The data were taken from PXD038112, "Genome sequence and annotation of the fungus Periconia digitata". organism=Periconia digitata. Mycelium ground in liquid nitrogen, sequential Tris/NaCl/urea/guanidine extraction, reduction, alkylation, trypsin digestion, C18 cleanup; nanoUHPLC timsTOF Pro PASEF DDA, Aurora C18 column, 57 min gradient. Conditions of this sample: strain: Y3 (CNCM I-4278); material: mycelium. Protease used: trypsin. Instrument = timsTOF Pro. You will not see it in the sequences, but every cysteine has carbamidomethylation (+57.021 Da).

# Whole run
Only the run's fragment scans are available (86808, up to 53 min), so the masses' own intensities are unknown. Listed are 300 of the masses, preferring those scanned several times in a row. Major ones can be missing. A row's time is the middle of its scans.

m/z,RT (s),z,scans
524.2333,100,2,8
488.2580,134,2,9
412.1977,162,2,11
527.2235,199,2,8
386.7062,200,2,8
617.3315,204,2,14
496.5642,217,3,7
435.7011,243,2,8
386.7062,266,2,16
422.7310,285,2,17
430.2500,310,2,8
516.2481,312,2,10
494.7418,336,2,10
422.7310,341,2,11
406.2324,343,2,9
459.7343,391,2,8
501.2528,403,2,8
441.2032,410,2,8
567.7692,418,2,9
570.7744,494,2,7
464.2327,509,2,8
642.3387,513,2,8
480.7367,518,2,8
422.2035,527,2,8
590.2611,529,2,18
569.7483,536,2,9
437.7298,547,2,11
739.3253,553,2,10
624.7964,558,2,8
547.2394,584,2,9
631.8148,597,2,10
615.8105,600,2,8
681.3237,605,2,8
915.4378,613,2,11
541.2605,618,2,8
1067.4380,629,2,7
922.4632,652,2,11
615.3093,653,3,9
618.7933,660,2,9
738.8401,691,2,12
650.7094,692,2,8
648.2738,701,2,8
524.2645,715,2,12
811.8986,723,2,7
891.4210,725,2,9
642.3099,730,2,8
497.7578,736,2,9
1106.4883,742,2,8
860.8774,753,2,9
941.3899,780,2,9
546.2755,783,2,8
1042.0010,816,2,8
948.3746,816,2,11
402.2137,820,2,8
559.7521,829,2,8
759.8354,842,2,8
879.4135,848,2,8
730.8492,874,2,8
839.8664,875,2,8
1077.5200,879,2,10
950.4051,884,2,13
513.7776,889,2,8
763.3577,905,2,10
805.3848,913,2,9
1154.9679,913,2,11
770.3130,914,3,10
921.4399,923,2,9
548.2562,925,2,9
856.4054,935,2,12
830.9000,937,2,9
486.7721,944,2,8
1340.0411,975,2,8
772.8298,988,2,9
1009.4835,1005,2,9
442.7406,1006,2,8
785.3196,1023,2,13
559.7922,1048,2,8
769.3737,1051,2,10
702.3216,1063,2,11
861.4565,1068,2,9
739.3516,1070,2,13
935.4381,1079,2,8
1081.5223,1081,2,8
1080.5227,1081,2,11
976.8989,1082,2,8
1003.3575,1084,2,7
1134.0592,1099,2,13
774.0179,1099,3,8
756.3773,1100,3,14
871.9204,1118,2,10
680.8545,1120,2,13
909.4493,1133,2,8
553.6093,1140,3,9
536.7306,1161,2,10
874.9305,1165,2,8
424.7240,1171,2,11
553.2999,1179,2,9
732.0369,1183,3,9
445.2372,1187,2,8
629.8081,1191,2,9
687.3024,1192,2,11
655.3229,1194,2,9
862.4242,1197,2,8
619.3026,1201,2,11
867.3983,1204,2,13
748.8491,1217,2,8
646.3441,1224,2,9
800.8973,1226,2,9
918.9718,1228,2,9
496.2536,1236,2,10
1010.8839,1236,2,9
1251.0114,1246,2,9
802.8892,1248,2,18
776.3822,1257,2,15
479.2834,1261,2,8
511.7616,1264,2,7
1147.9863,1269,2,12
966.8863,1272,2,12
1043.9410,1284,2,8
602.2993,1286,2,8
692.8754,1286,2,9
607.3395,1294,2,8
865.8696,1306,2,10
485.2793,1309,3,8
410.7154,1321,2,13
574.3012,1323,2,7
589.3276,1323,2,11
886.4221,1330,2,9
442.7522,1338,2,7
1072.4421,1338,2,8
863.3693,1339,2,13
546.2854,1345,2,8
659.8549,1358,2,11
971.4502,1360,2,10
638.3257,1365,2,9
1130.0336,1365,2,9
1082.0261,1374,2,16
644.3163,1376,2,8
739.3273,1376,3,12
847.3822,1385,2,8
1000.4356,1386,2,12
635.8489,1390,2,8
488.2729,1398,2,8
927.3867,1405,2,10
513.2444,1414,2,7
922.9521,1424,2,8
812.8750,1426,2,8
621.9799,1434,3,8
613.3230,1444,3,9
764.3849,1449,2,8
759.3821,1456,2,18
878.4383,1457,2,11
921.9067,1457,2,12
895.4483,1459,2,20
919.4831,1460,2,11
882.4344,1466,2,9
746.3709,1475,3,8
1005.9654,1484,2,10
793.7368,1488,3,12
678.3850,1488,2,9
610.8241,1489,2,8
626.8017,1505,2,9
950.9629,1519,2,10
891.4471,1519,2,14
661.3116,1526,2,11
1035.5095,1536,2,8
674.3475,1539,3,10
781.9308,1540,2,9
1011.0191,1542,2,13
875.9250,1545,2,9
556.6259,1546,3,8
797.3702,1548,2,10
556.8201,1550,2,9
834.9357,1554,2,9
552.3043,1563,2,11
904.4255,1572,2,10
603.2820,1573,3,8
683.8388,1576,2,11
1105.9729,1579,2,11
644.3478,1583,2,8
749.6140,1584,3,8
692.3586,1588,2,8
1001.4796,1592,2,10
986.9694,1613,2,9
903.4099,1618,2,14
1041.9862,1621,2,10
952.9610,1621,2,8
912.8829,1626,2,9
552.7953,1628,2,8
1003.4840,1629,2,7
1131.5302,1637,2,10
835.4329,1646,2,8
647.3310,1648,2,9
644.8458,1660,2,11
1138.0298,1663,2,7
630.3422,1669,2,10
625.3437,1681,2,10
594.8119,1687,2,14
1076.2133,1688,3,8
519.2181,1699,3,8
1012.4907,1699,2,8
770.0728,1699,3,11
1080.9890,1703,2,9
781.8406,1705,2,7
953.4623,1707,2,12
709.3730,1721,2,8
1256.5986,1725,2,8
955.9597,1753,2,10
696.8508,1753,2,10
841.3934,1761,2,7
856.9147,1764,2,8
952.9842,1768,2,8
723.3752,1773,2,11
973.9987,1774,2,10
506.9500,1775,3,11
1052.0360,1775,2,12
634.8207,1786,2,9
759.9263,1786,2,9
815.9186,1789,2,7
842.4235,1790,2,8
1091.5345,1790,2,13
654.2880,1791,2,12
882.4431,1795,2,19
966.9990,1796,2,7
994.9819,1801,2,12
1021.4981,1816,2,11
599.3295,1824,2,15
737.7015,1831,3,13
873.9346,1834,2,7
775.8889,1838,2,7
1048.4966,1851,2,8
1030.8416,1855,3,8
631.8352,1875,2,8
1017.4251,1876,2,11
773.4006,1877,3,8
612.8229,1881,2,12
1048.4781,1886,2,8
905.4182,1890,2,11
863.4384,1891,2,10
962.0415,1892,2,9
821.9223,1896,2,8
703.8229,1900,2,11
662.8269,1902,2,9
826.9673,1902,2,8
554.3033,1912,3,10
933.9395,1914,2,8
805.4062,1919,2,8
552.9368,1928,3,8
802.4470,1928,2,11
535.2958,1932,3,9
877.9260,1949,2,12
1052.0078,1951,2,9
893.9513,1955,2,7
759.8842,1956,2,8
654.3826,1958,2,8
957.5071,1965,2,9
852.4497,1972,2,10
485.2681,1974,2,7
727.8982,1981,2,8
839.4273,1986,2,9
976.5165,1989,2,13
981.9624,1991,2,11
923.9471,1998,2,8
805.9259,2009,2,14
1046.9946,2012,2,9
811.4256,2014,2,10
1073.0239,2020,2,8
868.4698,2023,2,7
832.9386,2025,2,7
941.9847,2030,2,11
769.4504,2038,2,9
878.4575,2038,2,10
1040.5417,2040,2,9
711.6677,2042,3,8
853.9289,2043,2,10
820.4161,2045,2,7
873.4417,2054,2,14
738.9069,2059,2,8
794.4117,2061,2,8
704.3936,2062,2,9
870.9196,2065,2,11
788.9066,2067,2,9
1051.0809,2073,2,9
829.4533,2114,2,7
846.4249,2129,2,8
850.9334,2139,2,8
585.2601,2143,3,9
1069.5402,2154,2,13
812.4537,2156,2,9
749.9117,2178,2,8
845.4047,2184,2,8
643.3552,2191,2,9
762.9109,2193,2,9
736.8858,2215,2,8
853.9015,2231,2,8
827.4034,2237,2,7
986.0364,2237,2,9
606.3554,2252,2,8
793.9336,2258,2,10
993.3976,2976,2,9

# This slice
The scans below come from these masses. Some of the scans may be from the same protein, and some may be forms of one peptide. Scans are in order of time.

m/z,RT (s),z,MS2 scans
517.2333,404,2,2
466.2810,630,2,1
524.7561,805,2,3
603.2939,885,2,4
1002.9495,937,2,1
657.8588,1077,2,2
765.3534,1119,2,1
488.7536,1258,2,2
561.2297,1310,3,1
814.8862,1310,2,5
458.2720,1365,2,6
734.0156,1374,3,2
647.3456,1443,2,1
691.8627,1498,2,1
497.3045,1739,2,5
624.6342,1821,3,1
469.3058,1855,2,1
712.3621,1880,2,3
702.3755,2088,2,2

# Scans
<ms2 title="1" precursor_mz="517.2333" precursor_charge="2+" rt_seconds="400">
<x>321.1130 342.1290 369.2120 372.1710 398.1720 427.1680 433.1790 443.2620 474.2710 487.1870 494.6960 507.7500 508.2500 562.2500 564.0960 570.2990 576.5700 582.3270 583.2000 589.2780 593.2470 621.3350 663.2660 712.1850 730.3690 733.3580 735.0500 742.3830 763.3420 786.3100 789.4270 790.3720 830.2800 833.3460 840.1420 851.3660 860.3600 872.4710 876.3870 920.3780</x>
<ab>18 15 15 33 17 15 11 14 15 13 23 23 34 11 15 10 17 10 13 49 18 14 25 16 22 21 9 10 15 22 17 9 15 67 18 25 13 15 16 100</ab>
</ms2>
Likeliest peptide: LSDEDPETK [fairly high, 95%]
Source protein: Importin N-terminal domain-containing protein (PDIGIT_LOCUS5063, A0A9W4XKM9)
Assigned peaks: 342.1290 [EDP internal]; 589.2780 [y5]; 786.3100 [b7]; 833.3460 [y7]; 920.3780 [y8]

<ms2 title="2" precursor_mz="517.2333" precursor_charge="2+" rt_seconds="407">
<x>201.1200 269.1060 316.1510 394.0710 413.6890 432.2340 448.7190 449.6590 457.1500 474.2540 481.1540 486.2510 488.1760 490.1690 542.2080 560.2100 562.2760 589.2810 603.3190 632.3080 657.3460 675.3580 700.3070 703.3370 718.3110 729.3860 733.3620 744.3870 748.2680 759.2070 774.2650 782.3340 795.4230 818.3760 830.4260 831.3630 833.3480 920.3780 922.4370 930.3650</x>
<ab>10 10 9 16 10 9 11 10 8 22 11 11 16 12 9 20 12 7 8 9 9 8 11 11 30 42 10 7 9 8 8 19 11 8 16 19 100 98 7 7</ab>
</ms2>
The same precursor as scan 1 and at about the same time. Shared peaks include scan 1's y5, y7 and y8.
Likeliest peptide: LSDEDPETK [high, 99%]
Source protein: Importin N-terminal domain-containing protein (PDIGIT_LOCUS5063, A0A9W4XKM9)
Assigned peaks: 201.1200 [b2]; 316.1510 [b3]; 474.2540 [y4]; 542.2080 [b5-H2O]; 560.2100 [b5]; 589.2810 [y5]; 700.3070 [y6-H2O]; 718.3110 [y6]; 833.3480 [y7]; 920.3780 [y8]

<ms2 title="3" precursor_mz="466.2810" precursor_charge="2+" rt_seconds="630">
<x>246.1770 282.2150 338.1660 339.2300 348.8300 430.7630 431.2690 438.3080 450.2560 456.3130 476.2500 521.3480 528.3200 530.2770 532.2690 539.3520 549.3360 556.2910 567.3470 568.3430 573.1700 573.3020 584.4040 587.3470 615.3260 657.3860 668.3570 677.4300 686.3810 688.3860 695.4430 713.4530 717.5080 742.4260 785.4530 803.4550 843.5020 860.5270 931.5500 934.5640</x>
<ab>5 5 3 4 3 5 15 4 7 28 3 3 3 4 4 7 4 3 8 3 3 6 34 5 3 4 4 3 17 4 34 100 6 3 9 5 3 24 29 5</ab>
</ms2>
Likeliest peptide: AFEKPIVK [high, 99%]
Source protein: Importin N-terminal domain-containing protein (PDIGIT_LOCUS5063, A0A9W4XKM9)
Assigned peaks: 246.1770 [y2]; 430.7630 [y7²⁺]; 438.3080 [y4-H2O]; 456.3130 [y4]; 476.2500 [b4]; 573.3020 [b5]; 584.4040 [y5]; 686.3810 [b6]; 695.4430 [y6-H2O]; 713.4530 [y6]; 785.4530 [b7]; 843.5020 [y7-NH3]; 860.5270 [y7]; 931.5500 [parent]

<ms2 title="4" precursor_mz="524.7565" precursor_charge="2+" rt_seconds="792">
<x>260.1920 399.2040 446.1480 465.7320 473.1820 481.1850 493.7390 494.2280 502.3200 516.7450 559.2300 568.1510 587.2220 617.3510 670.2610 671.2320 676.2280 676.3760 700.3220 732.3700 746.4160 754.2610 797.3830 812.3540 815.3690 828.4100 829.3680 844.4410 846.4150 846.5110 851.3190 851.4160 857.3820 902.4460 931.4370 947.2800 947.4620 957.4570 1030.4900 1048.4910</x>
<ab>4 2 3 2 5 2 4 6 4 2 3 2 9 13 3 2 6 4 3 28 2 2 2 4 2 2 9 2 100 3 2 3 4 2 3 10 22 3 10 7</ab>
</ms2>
Likeliest peptide: TTNDDEILK [high, 99%]
Source protein: Importin N-terminal domain-containing protein (PDIGIT_LOCUS5063, A0A9W4XKM9)
Assigned peaks: 260.1920 [y2]; 446.1480 [TNDD internal]; 473.1820 [DDEI internal]; 502.3200 [y4]; 617.3510 [y5]; 732.3700 [y6]; 828.4100 [y7-H2O]; 846.4150 [y7]; 947.4620 [y8]

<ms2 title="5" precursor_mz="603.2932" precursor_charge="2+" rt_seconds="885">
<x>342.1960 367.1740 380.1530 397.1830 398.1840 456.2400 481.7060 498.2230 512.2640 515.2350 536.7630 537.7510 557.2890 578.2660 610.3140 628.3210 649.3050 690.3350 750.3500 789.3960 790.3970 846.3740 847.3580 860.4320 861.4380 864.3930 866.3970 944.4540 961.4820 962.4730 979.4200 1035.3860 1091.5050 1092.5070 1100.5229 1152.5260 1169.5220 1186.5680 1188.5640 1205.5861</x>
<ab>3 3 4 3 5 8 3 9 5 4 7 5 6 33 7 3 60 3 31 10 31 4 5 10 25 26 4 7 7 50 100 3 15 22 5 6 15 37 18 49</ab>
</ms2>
Likeliest peptide: LLDNTAGCVSR [high, 99%]
Source protein: Importin N-terminal domain-containing protein (PDIGIT_LOCUS5063, A0A9W4XKM9)
Assigned peaks: 342.1960 [b3]; 456.2400 [b4]; 481.7060 [y9-NH3²⁺]; 537.7510 [y10-H2O²⁺]; 557.2890 [b5]; 578.2660 [y5]; 610.3140 [b6-H2O]; 628.3210 [b6]; 649.3050 [y6]; 750.3500 [y7]; 846.3740 [y8-H2O]; 847.3580 [y8-NH3]; 864.3930 [y8]; 944.4540 [b9]; 979.4200 [y9]; 1092.5070 [y10]; 1205.5861 [parent]

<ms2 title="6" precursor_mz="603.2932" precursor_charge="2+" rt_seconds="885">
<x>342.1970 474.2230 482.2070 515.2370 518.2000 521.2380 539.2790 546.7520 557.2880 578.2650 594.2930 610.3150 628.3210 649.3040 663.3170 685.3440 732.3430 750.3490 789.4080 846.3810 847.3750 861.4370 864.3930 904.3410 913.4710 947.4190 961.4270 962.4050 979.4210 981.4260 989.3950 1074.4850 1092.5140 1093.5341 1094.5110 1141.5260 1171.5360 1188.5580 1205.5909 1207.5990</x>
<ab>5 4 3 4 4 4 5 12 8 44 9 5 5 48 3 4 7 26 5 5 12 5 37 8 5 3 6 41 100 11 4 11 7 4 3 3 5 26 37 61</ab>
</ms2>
The same precursor as scan 5 and at about the same time. Recurring here: scan 5's b5, b6, y5, y6, y7, y8, y9 and y10.
Likeliest peptide: LLDNTAGCVSR [high, 99%]
Source protein: Importin N-terminal domain-containing protein (PDIGIT_LOCUS5063, A0A9W4XKM9)
Assigned peaks: 342.1970 [b3]; 521.2380 [y4]; 539.2790 [b5-H2O]; 546.7520 [y10²⁺]; 557.2880 [b5]; 578.2650 [y5]; 594.2930 [parent-H2O²⁺]; 610.3150 [b6-H2O]; 628.3210 [b6]; 649.3040 [y6]; 685.3440 [b7]; 732.3430 [y7-H2O]; 750.3490 [y7]; 846.3810 [y8-H2O]; 847.3750 [y8-NH3]; 864.3930 [y8]; 962.4050 [y9-NH3]; 979.4210 [y9]; 1074.4850 [y10-H2O]; 1092.5140 [y10]

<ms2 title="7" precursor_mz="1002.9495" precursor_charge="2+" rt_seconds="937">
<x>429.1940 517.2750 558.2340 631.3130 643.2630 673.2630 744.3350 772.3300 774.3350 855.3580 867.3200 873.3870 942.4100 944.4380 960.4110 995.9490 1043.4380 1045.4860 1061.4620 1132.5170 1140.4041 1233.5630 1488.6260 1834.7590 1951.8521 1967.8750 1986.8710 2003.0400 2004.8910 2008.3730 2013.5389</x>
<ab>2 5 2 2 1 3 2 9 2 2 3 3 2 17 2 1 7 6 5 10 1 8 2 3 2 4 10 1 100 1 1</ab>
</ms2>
Likeliest peptide: AVEEEDVTSTPESNPTGSR [high, 99%]
Source protein: Uncharacterized protein (PDIGIT_LOCUS11693, A0A9W4UQM0)
Assigned peaks: 429.1940 [b4]; 517.2750 [y5]; 558.2340 [b5]; 631.3130 [y6]; 673.2630 [b6]; 744.3350 [a7]; 772.3300 [b7]; 873.3870 [b8]; 942.4100 [b9-H2O]; 944.4380 [y9]; 960.4110 [b9]; 1043.4380 [b10-H2O]; 1045.4860 [y10]; 1061.4620 [b10]; 1132.5170 [y11]; 1233.5630 [y12]; 1488.6260 [b14]; 2004.8910 [parent]

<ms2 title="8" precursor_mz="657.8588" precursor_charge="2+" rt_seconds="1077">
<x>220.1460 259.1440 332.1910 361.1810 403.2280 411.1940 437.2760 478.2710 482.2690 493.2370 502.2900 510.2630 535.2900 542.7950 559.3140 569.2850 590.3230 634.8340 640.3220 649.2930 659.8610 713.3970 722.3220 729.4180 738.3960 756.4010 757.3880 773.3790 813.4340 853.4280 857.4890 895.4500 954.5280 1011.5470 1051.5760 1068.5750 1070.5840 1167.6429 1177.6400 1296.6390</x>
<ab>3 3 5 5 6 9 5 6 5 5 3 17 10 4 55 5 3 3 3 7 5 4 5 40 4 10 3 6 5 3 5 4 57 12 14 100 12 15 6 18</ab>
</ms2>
Likeliest peptide: FVGGPQAVGVAGQK [high, 99%]
Source protein: Mitochondrial fission process protein 1 (PDIGIT_LOCUS10231, A0A9W4UMU8)
Assigned peaks: 332.1910 [y3]; 361.1810 [b4]; 403.2280 [y4]; 502.2900 [y5]; 559.3140 [y6]; 729.4180 [y8]; 738.3960 [b8-H2O]; 756.4010 [b8]; 813.4340 [b9]; 857.4890 [y9]; 895.4500 [b10-NH3]; 954.5280 [y10]; 1011.5470 [y11]; 1068.5750 [y12]; 1167.6429 [y13]

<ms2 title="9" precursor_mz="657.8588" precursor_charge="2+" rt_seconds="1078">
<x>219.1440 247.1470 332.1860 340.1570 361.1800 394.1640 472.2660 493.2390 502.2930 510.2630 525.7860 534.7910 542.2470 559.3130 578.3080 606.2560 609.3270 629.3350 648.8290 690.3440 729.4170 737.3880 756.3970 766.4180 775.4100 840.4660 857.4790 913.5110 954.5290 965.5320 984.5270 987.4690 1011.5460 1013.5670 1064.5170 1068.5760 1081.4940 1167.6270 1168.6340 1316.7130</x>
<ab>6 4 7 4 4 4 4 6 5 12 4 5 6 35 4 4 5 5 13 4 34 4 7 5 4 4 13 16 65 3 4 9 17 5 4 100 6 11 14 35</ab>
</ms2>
The same precursor as scan 8 and at about the same time. Shared peaks include that scan's y5, y6, y8, y9, y10, y11, y12 and y13.
Likeliest peptide: FVGGPQAVGVAGQK [high, 99%]
Source protein: Mitochondrial fission process protein 1 (PDIGIT_LOCUS10231, A0A9W4UMU8)
Assigned peaks: 219.1440 [a2]; 247.1470 [b2]; 332.1860 [y3]; 340.1570 [GGPQ internal]; 361.1800 [b4]; 502.2930 [y5]; 534.7910 [y12²⁺]; 559.3130 [y6]; 729.4170 [y8]; 756.3970 [b8]; 840.4660 [y9-NH3]; 857.4790 [y9]; 954.5290 [y10]; 965.5320 [b11-H2O]; 1011.5460 [y11]; 1068.5760 [y12]; 1167.6270 [y13]; 1168.6340 [y13 13C]

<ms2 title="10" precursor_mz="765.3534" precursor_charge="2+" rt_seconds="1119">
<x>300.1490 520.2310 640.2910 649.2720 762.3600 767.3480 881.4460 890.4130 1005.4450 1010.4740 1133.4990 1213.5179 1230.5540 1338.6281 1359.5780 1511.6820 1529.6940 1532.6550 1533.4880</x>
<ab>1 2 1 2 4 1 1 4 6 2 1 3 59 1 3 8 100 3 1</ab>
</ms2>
Likeliest peptide: LGEPQDQLEDETR [high, 99%]
Source protein: Importin N-terminal domain-containing protein (PDIGIT_LOCUS5063, A0A9W4XKM9)
Assigned peaks: 520.2310 [y4]; 640.2910 [b6]; 649.2720 [y5]; 762.3600 [y6]; 890.4130 [y7]; 1005.4450 [y8]; 1010.4740 [b9]; 1133.4990 [y9]; 1213.5179 [y10-NH3]; 1230.5540 [y10]; 1359.5780 [y11]; 1529.6940 [parent]

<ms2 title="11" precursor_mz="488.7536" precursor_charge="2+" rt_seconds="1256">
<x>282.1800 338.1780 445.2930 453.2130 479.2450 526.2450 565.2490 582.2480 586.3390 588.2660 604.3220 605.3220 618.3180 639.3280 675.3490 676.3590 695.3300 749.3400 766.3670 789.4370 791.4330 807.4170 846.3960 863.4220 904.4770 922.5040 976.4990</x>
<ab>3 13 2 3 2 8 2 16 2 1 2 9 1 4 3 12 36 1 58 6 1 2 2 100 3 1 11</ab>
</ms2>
Likeliest peptide: IPAIEDYR [high, 99%]
Source protein: Mitochondrial fission process protein 1 (PDIGIT_LOCUS10231, A0A9W4UMU8)
Assigned peaks: 282.1800 [b3]; 338.1780 [y2]; 453.2130 [y3]; 526.2450 [PAIED internal]; 582.2480 [y4]; 639.3280 [b6]; 695.3300 [y5]; 749.3400 [y6-NH3]; 766.3670 [y6]; 846.3960 [y7-NH3]; 863.4220 [y7]; 976.4990 [parent]

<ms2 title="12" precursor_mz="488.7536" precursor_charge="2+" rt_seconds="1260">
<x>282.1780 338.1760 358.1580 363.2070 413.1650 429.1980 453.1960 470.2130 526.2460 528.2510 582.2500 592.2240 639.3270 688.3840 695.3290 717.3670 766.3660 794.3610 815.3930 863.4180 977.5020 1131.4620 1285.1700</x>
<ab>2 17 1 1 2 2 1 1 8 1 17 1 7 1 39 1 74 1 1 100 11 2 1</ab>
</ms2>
The same precursor as scan 11 and at about the same time. Recurring here: scan 11's b3, b6, y2, y4, y5, y6 and y7.
Likeliest peptide: IPAIEDYR [high, 99%]
Source protein: Mitochondrial fission process protein 1 (PDIGIT_LOCUS10231, A0A9W4UMU8)
Assigned peaks: 282.1780 [b3]; 338.1760 [y2]; 358.1580 [IED internal]; 526.2460 [PAIED internal]; 582.2500 [y4]; 639.3270 [b6]; 695.3290 [y5]; 766.3660 [y6]; 863.4180 [y7]

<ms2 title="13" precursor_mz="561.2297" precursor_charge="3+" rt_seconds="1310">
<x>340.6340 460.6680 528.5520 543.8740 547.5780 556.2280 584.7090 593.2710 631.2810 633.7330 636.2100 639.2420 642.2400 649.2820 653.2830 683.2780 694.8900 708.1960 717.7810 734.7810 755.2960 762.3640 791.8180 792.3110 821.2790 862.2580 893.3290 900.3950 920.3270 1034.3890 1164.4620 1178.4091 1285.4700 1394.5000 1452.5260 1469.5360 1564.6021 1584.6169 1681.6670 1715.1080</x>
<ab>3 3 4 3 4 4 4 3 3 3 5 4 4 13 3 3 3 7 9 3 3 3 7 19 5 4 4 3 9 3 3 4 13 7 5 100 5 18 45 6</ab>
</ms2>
Likeliest peptide: VLGEPQDQLEDETR with an iron(III) ion in place of three protons (+52.911 Da); the site is not settled [low, 40%] / something else [low, 60%]
Source protein: Importin N-terminal domain-containing protein (PDIGIT_LOCUS5063, A0A9W4XKM9), if the peptide is right
Assigned peaks: 584.7090 [y9-H2O²⁺]; 633.7330 [y10-NH3²⁺]; 642.2400 [y10²⁺]; 649.2820 [y5]; 762.3640 [y6]; 791.8180 [y13²⁺]; 920.3270 [b8]; 1394.5000 [y11-H2O]; 1452.5260 [y12-NH3]; 1469.5360 [y12]; 1564.6021 [y13-H2O]

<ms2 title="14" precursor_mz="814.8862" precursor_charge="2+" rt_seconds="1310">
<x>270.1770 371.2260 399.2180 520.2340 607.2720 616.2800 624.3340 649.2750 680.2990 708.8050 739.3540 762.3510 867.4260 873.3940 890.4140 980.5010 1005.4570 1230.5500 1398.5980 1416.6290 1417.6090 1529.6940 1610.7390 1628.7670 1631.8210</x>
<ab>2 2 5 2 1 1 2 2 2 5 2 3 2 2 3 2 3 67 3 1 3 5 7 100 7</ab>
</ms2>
Relative to scan 10, the neutral mass is about 99.07 Da heavier. Shared peaks include that scan's y4, y5, y6, y7, y8 and y10. Moved by the same mass: that scan's b6 to 739.3540 (b7 here).
Likeliest peptide: VLGEPQDQLEDETR [high, 99%]
Source protein: Importin N-terminal domain-containing protein (PDIGIT_LOCUS5063, A0A9W4XKM9)
Assigned peaks: 270.1770 [b3]; 371.2260 [a4]; 399.2180 [b4]; 520.2340 [y4]; 607.2720 [y10-NH3²⁺]; 624.3340 [b6]; 649.2750 [y5]; 680.2990 [y11²⁺]; 708.8050 [y12²⁺]; 739.3540 [b7]; 762.3510 [y6]; 867.4260 [b8]; 873.3940 [y7-NH3]; 890.4140 [y7]; 980.5010 [b9]; 1005.4570 [y8]; 1230.5500 [y10]; 1398.5980 [y12-H2O]; 1416.6290 [y12]; 1529.6940 [y13]; 1628.7670 [parent]

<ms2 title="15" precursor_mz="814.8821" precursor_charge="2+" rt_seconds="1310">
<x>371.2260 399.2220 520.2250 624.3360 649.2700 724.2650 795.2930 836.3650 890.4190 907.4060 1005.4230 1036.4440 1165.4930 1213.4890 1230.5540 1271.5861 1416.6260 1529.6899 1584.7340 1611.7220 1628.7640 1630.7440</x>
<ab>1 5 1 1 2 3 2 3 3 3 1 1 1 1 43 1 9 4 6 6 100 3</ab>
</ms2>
Same precursor as scan 14 and at about the same time. The peaks in common include scan 14's b4, b6, y5, y7, y10, y12 and y13.
Likeliest peptide: VLGEPQDQLEDETR [fairly high, 90%]
Source protein: Importin N-terminal domain-containing protein (PDIGIT_LOCUS5063, A0A9W4XKM9)
Assigned peaks: 371.2260 [a4]; 399.2220 [b4]; 624.3360 [b6]; 649.2700 [y5]; 890.4190 [y7]; 1230.5540 [y10]; 1416.6260 [y12]; 1529.6899 [y13]; 1628.7640 [parent]

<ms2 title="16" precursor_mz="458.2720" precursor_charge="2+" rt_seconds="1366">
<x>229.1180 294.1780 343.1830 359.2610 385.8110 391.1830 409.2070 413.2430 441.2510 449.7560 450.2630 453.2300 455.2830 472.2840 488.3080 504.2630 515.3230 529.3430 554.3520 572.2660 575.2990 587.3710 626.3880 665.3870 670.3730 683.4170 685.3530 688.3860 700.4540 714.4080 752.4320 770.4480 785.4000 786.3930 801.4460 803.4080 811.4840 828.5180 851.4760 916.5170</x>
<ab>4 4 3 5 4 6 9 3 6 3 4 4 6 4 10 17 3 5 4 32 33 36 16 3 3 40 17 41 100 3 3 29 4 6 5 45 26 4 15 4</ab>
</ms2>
Likeliest peptide: SQLVELVK [high, 99%]
Source protein: Importin N-terminal domain-containing protein (PDIGIT_LOCUS5063, A0A9W4XKM9)
Assigned peaks: 359.2610 [y3]; 449.7560 [parent-NH3²⁺]; 455.2830 [LVEL internal]; 488.3080 [y4]; 587.3710 [y5]; 670.3730 [b6]; 683.4170 [y6-NH3]; 700.4540 [y6]; 811.4840 [y7-NH3]; 828.5180 [y7]
Probable co-eluting peptide: ETLYDFK, 2+, precursor 458.22. Ions: 294.1780 [y2]; 409.2070 [y3]; 572.2660 [y4]; 685.3530 [y5]; 786.3930 [y6]

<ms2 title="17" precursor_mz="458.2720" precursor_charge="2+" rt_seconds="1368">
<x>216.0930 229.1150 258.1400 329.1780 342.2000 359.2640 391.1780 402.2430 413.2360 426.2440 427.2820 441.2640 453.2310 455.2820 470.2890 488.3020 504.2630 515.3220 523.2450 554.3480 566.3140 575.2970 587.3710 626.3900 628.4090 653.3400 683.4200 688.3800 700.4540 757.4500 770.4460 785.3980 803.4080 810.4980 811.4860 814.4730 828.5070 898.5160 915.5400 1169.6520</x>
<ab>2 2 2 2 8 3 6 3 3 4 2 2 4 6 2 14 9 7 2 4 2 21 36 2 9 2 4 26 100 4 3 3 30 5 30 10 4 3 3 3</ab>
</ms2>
The same precursor as scan 16 and at about the same time. The peaks in common include that scan's y3, y4, y5, y6 and y7.
Likeliest peptide: SQLVELVK [high, 99%]
Source protein: Importin N-terminal domain-containing protein (PDIGIT_LOCUS5063, A0A9W4XKM9)
Assigned peaks: 216.0930 [b2]; 229.1150 [VE internal]; 329.1780 [b3]; 342.2000 [LVE internal]; 359.2640 [y3]; 441.2640 [VELV internal]; 455.2820 [LVEL internal]; 470.2890 [y4-H2O]; 488.3020 [y4]; 587.3710 [y5]; 653.3400 [b6-NH3]; 683.4200 [y6-NH3]; 700.4540 [y6]; 810.4980 [y7-H2O]; 811.4860 [y7-NH3]; 828.5070 [y7]; 915.5400 [parent]

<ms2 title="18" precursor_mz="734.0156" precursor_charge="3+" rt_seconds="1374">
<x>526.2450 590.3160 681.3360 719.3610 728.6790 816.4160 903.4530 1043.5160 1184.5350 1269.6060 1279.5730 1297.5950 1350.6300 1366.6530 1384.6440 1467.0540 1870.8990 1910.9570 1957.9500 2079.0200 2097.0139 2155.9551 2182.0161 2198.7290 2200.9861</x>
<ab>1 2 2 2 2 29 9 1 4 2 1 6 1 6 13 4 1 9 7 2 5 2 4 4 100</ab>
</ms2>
Likeliest peptide: NQSTLHPEYNLSPEGSASLR [fairly high, 90%]
Source protein: Mitochondrial fission process protein 1 (PDIGIT_LOCUS10231, A0A9W4UMU8)
Assigned peaks: 590.3160 [y6]; 681.3360 [b6]; 719.3610 [y7]; 816.4160 [y8]; 903.4530 [y9]; 1043.5160 [y19²⁺]; 1184.5350 [b10]; 1297.5950 [b11]; 1366.6530 [b12-H2O]; 1384.6440 [b12]; 1870.8990 [y17]; 1957.9500 [y18]

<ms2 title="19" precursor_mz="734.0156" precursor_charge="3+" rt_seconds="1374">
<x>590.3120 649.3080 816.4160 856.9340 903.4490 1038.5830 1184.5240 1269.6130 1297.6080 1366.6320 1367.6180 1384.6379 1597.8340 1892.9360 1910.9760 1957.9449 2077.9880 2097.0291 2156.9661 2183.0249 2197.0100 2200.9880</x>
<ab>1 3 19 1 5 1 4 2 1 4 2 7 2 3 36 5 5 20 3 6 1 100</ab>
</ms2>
Same precursor as scan 18 and at about the same time. Shared peaks include that scan's b10, b11, b12, y8, y9 and y18.
Likeliest peptide: NQSTLHPEYNLSPEGSASLR [low, 60%] / something else [low, 40%]
Source protein: Mitochondrial fission process protein 1 (PDIGIT_LOCUS10231, A0A9W4UMU8), if the peptide is right
Assigned peaks: 649.3080 [b11²⁺]; 816.4160 [y8]; 903.4490 [y9]; 1184.5240 [b10]; 1269.6130 [a11]; 1297.6080 [b11]; 1366.6320 [b12-H2O]; 1367.6180 [b12-NH3]; 1384.6379 [b12]; 1957.9449 [y18]

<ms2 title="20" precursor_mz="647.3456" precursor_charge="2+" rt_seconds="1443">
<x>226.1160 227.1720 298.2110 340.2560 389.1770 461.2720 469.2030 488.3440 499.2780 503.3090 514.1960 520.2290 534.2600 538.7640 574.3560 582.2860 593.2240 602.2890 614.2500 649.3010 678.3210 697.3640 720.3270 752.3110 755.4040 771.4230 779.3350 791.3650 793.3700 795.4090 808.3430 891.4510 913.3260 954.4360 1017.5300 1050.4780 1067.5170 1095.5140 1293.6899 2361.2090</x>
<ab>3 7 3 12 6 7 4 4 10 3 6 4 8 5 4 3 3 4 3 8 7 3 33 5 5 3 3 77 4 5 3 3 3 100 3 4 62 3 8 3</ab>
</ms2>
Likeliest peptide: LLIYTTDNANR [fairly high, 85%] / something else [very low, 15%]
Source protein: Uncharacterized protein (PDIGIT_LOCUS12914, A0A9W4UP48)
Assigned peaks: 227.1720 [b2]; 340.2560 [b3]; 469.2030 [y8-NH3²⁺]; 534.2600 [y9²⁺]; 582.2860 [y10-NH3²⁺]; 791.3650 [y7]; 954.4360 [y8]; 1050.4780 [y9-NH3]; 1067.5170 [y9]

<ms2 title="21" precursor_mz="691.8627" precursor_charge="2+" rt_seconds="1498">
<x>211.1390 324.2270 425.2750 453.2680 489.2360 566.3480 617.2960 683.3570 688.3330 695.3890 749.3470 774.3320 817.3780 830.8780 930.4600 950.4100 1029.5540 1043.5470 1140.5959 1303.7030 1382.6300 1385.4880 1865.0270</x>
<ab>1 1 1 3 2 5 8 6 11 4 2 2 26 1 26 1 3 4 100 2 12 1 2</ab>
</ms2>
Likeliest peptide: LEPLLEAQDQAR [high, 99%]
Source protein: Importin N-terminal domain-containing protein (PDIGIT_LOCUS5063, A0A9W4XKM9)
Assigned peaks: 324.2270 [PLL internal]; 425.2750 [a4]; 453.2680 [b4]; 489.2360 [y4]; 566.3480 [b5]; 617.2960 [y5]; 683.3570 [parent-NH3²⁺]; 688.3330 [y6]; 695.3890 [b6]; 817.3780 [y7]; 930.4600 [y8]; 1043.5470 [y9]; 1140.5959 [y10]

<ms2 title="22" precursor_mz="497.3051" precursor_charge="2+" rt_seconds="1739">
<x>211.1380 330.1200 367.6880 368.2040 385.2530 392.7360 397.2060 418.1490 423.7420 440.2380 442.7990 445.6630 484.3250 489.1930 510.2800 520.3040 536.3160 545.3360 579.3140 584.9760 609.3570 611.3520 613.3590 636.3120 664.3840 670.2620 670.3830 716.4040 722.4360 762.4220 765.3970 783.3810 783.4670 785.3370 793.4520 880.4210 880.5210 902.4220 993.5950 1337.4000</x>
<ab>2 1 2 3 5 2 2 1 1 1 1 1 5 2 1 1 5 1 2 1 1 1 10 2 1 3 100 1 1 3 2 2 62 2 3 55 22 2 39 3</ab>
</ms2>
Likeliest peptide: LPIGEVLPR [high, 99%]
Source protein: Importin N-terminal domain-containing protein (PDIGIT_LOCUS5063, A0A9W4XKM9)
Assigned peaks: 385.2530 [y3]; 397.2060 [PIGE internal]; 484.3250 [y4]; 609.3570 [b6]; 613.3590 [y5]; 670.3830 [y6]; 722.4360 [b7]; 783.4670 [y7]; 880.5210 [y8]

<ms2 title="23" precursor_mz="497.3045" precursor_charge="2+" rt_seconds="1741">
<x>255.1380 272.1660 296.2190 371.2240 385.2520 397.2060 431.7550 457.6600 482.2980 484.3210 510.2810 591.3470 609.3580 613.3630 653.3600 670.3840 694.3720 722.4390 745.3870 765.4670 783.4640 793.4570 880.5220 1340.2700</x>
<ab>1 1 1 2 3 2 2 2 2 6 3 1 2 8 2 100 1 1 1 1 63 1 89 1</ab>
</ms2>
The same precursor as scan 22 and at about the same time. Recurring here: scan 22's b6, b7, y3, y4, y5, y6, y7 and y8.
Likeliest peptide: LPIGEVLPR [high, 99%]
Source protein: Importin N-terminal domain-containing protein (PDIGIT_LOCUS5063, A0A9W4XKM9)
Assigned peaks: 272.1660 [y2]; 385.2520 [y3]; 397.2060 [PIGE internal]; 431.7550 [y8-H2O²⁺]; 484.3210 [y4]; 591.3470 [b6-H2O]; 609.3580 [b6]; 613.3630 [y5]; 653.3600 [y6-NH3]; 670.3840 [y6]; 722.4390 [b7]; 783.4640 [y7]; 880.5220 [y8]

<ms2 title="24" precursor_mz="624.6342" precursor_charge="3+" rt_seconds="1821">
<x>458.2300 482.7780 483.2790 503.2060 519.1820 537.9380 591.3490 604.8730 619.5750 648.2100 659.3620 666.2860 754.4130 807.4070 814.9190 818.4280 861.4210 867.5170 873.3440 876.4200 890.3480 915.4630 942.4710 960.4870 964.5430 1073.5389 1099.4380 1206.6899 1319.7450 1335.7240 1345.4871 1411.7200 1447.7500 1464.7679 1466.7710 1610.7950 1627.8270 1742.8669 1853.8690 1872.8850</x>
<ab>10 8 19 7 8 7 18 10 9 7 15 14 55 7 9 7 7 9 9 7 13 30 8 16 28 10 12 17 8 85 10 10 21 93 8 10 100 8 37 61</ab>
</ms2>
Likeliest peptide: EDYEENKPIYSMIIK [high, 99%]
Source protein: Importin N-terminal domain-containing protein (PDIGIT_LOCUS5063, A0A9W4XKM9)
Assigned peaks: 482.7780 [y8²⁺]; 503.2060 [b8²⁺]; 591.3490 [y5]; 648.2100 [b5-H2O]; 659.3620 [y11-H2O²⁺]; 754.4130 [y6]; 890.3480 [b7-H2O]; 964.5430 [y8]; 1206.6899 [y10]; 1335.7240 [y11]; 1447.7500 [y12-NH3]; 1464.7679 [y12]; 1610.7950 [y13-NH3]; 1627.8270 [y13]; 1742.8669 [y14]

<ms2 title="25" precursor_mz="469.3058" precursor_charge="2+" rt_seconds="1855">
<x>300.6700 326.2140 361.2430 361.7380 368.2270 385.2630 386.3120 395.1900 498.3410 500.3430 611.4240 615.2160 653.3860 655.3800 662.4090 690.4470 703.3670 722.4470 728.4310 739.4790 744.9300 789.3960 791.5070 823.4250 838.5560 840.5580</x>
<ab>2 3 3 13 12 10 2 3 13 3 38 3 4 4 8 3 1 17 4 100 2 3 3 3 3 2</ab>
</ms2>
Likeliest peptide: VVQLLPLR [fairly high, 95%]
Source protein: Importin N-terminal domain-containing protein (PDIGIT_LOCUS5063, A0A9W4XKM9)
Assigned peaks: 361.7380 [y6-NH3²⁺]; 368.2270 [y3-NH3]; 385.2630 [y3]; 498.3410 [y4]; 611.4240 [y5]; 722.4470 [y6-NH3]; 739.4790 [y6]; 838.5560 [y7]

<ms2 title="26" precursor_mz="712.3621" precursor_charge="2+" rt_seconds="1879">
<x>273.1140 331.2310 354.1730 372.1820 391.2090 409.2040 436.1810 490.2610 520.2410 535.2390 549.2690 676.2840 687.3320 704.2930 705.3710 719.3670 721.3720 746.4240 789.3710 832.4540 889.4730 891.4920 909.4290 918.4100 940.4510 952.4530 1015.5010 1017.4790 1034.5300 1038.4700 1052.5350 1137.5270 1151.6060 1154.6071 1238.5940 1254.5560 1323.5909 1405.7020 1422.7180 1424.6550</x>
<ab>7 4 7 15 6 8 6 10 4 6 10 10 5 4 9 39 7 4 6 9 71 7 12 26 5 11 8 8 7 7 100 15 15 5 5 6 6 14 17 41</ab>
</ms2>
Likeliest peptide: SNAVYGIGLLCEK [high, 99%]
Source protein: Importin N-terminal domain-containing protein (PDIGIT_LOCUS5063, A0A9W4XKM9)
Assigned peaks: 273.1140 [b3]; 354.1730 [b4-H2O]; 372.1820 [b4]; 436.1810 [y3]; 535.2390 [b5]; 549.2690 [y4]; 687.3320 [b7-H2O]; 719.3670 [y6]; 832.4540 [y7]; 889.4730 [y8]; 1034.5300 [y9-H2O]; 1052.5350 [y9]; 1151.6060 [y10]
Probable co-eluting peptide: WTVEGSDGFDALK, 2+, precursor 712.84. Ions: 331.2310 [y3]; 909.4290 [y9]; 1038.4700 [y10]; 1137.5270 [y11]

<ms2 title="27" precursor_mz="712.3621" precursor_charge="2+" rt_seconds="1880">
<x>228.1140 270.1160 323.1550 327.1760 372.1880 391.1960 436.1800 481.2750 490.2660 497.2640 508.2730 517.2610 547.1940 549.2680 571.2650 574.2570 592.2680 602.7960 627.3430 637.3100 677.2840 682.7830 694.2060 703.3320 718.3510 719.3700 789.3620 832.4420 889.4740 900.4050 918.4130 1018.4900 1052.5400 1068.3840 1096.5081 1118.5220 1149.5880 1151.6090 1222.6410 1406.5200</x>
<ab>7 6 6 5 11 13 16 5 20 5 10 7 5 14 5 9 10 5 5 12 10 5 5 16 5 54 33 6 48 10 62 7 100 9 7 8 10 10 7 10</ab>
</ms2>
The same precursor as scan 26 and at about the same time. The peaks in common include that scan's b4, y3, y4, y6, y7, y8, y9 and y10.
Likeliest peptide: SNAVYGIGLLCEK [high, 99%]
Source protein: Importin N-terminal domain-containing protein (PDIGIT_LOCUS5063, A0A9W4XKM9)
Assigned peaks: 372.1880 [b4]; 391.1960 [AVYG internal]; 436.1800 [y3]; 549.2680 [y4]; 574.2570 [b6-H2O]; 592.2680 [b6]; 719.3700 [y6]; 832.4420 [y7]; 889.4740 [y8]; 1052.5400 [y9]; 1151.6090 [y10]; 1222.6410 [y11]

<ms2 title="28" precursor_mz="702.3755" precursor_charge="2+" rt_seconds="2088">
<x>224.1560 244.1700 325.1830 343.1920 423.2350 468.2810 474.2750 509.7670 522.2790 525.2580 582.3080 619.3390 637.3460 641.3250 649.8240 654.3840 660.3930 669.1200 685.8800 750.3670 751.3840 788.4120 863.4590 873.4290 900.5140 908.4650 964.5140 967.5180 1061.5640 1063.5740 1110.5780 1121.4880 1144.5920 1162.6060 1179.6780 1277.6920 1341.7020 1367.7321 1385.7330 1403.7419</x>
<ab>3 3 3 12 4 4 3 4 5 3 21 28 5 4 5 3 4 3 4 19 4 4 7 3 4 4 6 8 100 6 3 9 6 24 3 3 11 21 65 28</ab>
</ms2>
Likeliest peptide: QLTPTLMPVFEK [high, 99%]
Source protein: Importin N-terminal domain-containing protein (PDIGIT_LOCUS5063, A0A9W4XKM9)
Assigned peaks: 325.1830 [b3-H2O]; 343.1920 [b3]; 423.2350 [y7-H2O²⁺]; 522.2790 [y9-H2O²⁺]; 619.3390 [y5]; 637.3460 [b6-NH3]; 654.3840 [b6]; 750.3670 [y6]; 863.4590 [y7]; 964.5140 [y8]; 1061.5640 [y9]; 1110.5780 [b10-H2O]; 1144.5920 [y10-H2O]; 1162.6060 [y10]; 1403.7419 [parent]

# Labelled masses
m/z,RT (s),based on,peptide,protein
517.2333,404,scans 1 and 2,LSDEDPETK,Importin N-terminal domain-containing protein (A0A9W4XKM9)
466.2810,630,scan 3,AFEKPIVK,Importin N-terminal domain-containing protein (A0A9W4XKM9)
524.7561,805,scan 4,TTNDDEILK,Importin N-terminal domain-containing protein (A0A9W4XKM9)
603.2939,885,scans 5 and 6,LLDNTAGCVSR,Importin N-terminal domain-containing protein (A0A9W4XKM9)
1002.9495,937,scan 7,AVEEEDVTSTPESNPTGSR,Uncharacterized protein (A0A9W4UQM0)
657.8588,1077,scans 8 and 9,FVGGPQAVGVAGQK,Mitochondrial fission process protein 1 (A0A9W4UMU8)
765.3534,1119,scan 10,LGEPQDQLEDETR,Importin N-terminal domain-containing protein (A0A9W4XKM9)
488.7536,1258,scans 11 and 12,IPAIEDYR,Mitochondrial fission process protein 1 (A0A9W4UMU8)
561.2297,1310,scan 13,"VLGEPQDQLEDETR and an iron(III) ion in place of three protons (+52.911 Da), position not fixed by the fragments (only a guess)","Importin N-terminal domain-containing protein (A0A9W4XKM9), if the peptide is right"
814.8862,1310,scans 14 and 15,VLGEPQDQLEDETR,Importin N-terminal domain-containing protein (A0A9W4XKM9)
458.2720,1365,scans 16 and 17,SQLVELVK,Importin N-terminal domain-containing protein (A0A9W4XKM9)
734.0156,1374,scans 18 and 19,NQSTLHPEYNLSPEGSASLR,Mitochondrial fission process protein 1 (A0A9W4UMU8)
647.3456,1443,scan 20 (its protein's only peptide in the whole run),LLIYTTDNANR,Uncharacterized protein (A0A9W4UP48) (rests on one peptide)
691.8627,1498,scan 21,LEPLLEAQDQAR,Importin N-terminal domain-containing protein (A0A9W4XKM9)
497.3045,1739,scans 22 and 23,LPIGEVLPR,Importin N-terminal domain-containing protein (A0A9W4XKM9)
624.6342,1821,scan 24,EDYEENKPIYSMIIK,Importin N-terminal domain-containing protein (A0A9W4XKM9)
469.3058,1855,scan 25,VVQLLPLR,Importin N-terminal domain-containing protein (A0A9W4XKM9)
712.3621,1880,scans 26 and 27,SNAVYGIGLLCEK,Importin N-terminal domain-containing protein (A0A9W4XKM9)
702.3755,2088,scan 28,QLTPTLMPVFEK,Importin N-terminal domain-containing protein (A0A9W4XKM9)

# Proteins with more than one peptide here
- Scans 1, 2, 3, 4, 5, 6, 10, 14, 15, 16, 17, 21, 22, 23, 24, 25, 26, 27 and 28: 13 peptides of Importin N-terminal domain-containing protein (PDIGIT_LOCUS5063, A0A9W4XKM9). These scans cover residues 882-889, 932-962, 971-993, 1002-1033 and 1044-1077 of its 1081 residues. Scan 13 may belong here too.
- Scans 8, 9, 11, 12 and 18: 3 peptides of Mitochondrial fission process protein 1 (PDIGIT_LOCUS10231, A0A9W4UMU8). These scans cover residues 106-125, 155-162 and 241-254 of its 271 residues. Scan 19 may belong here too.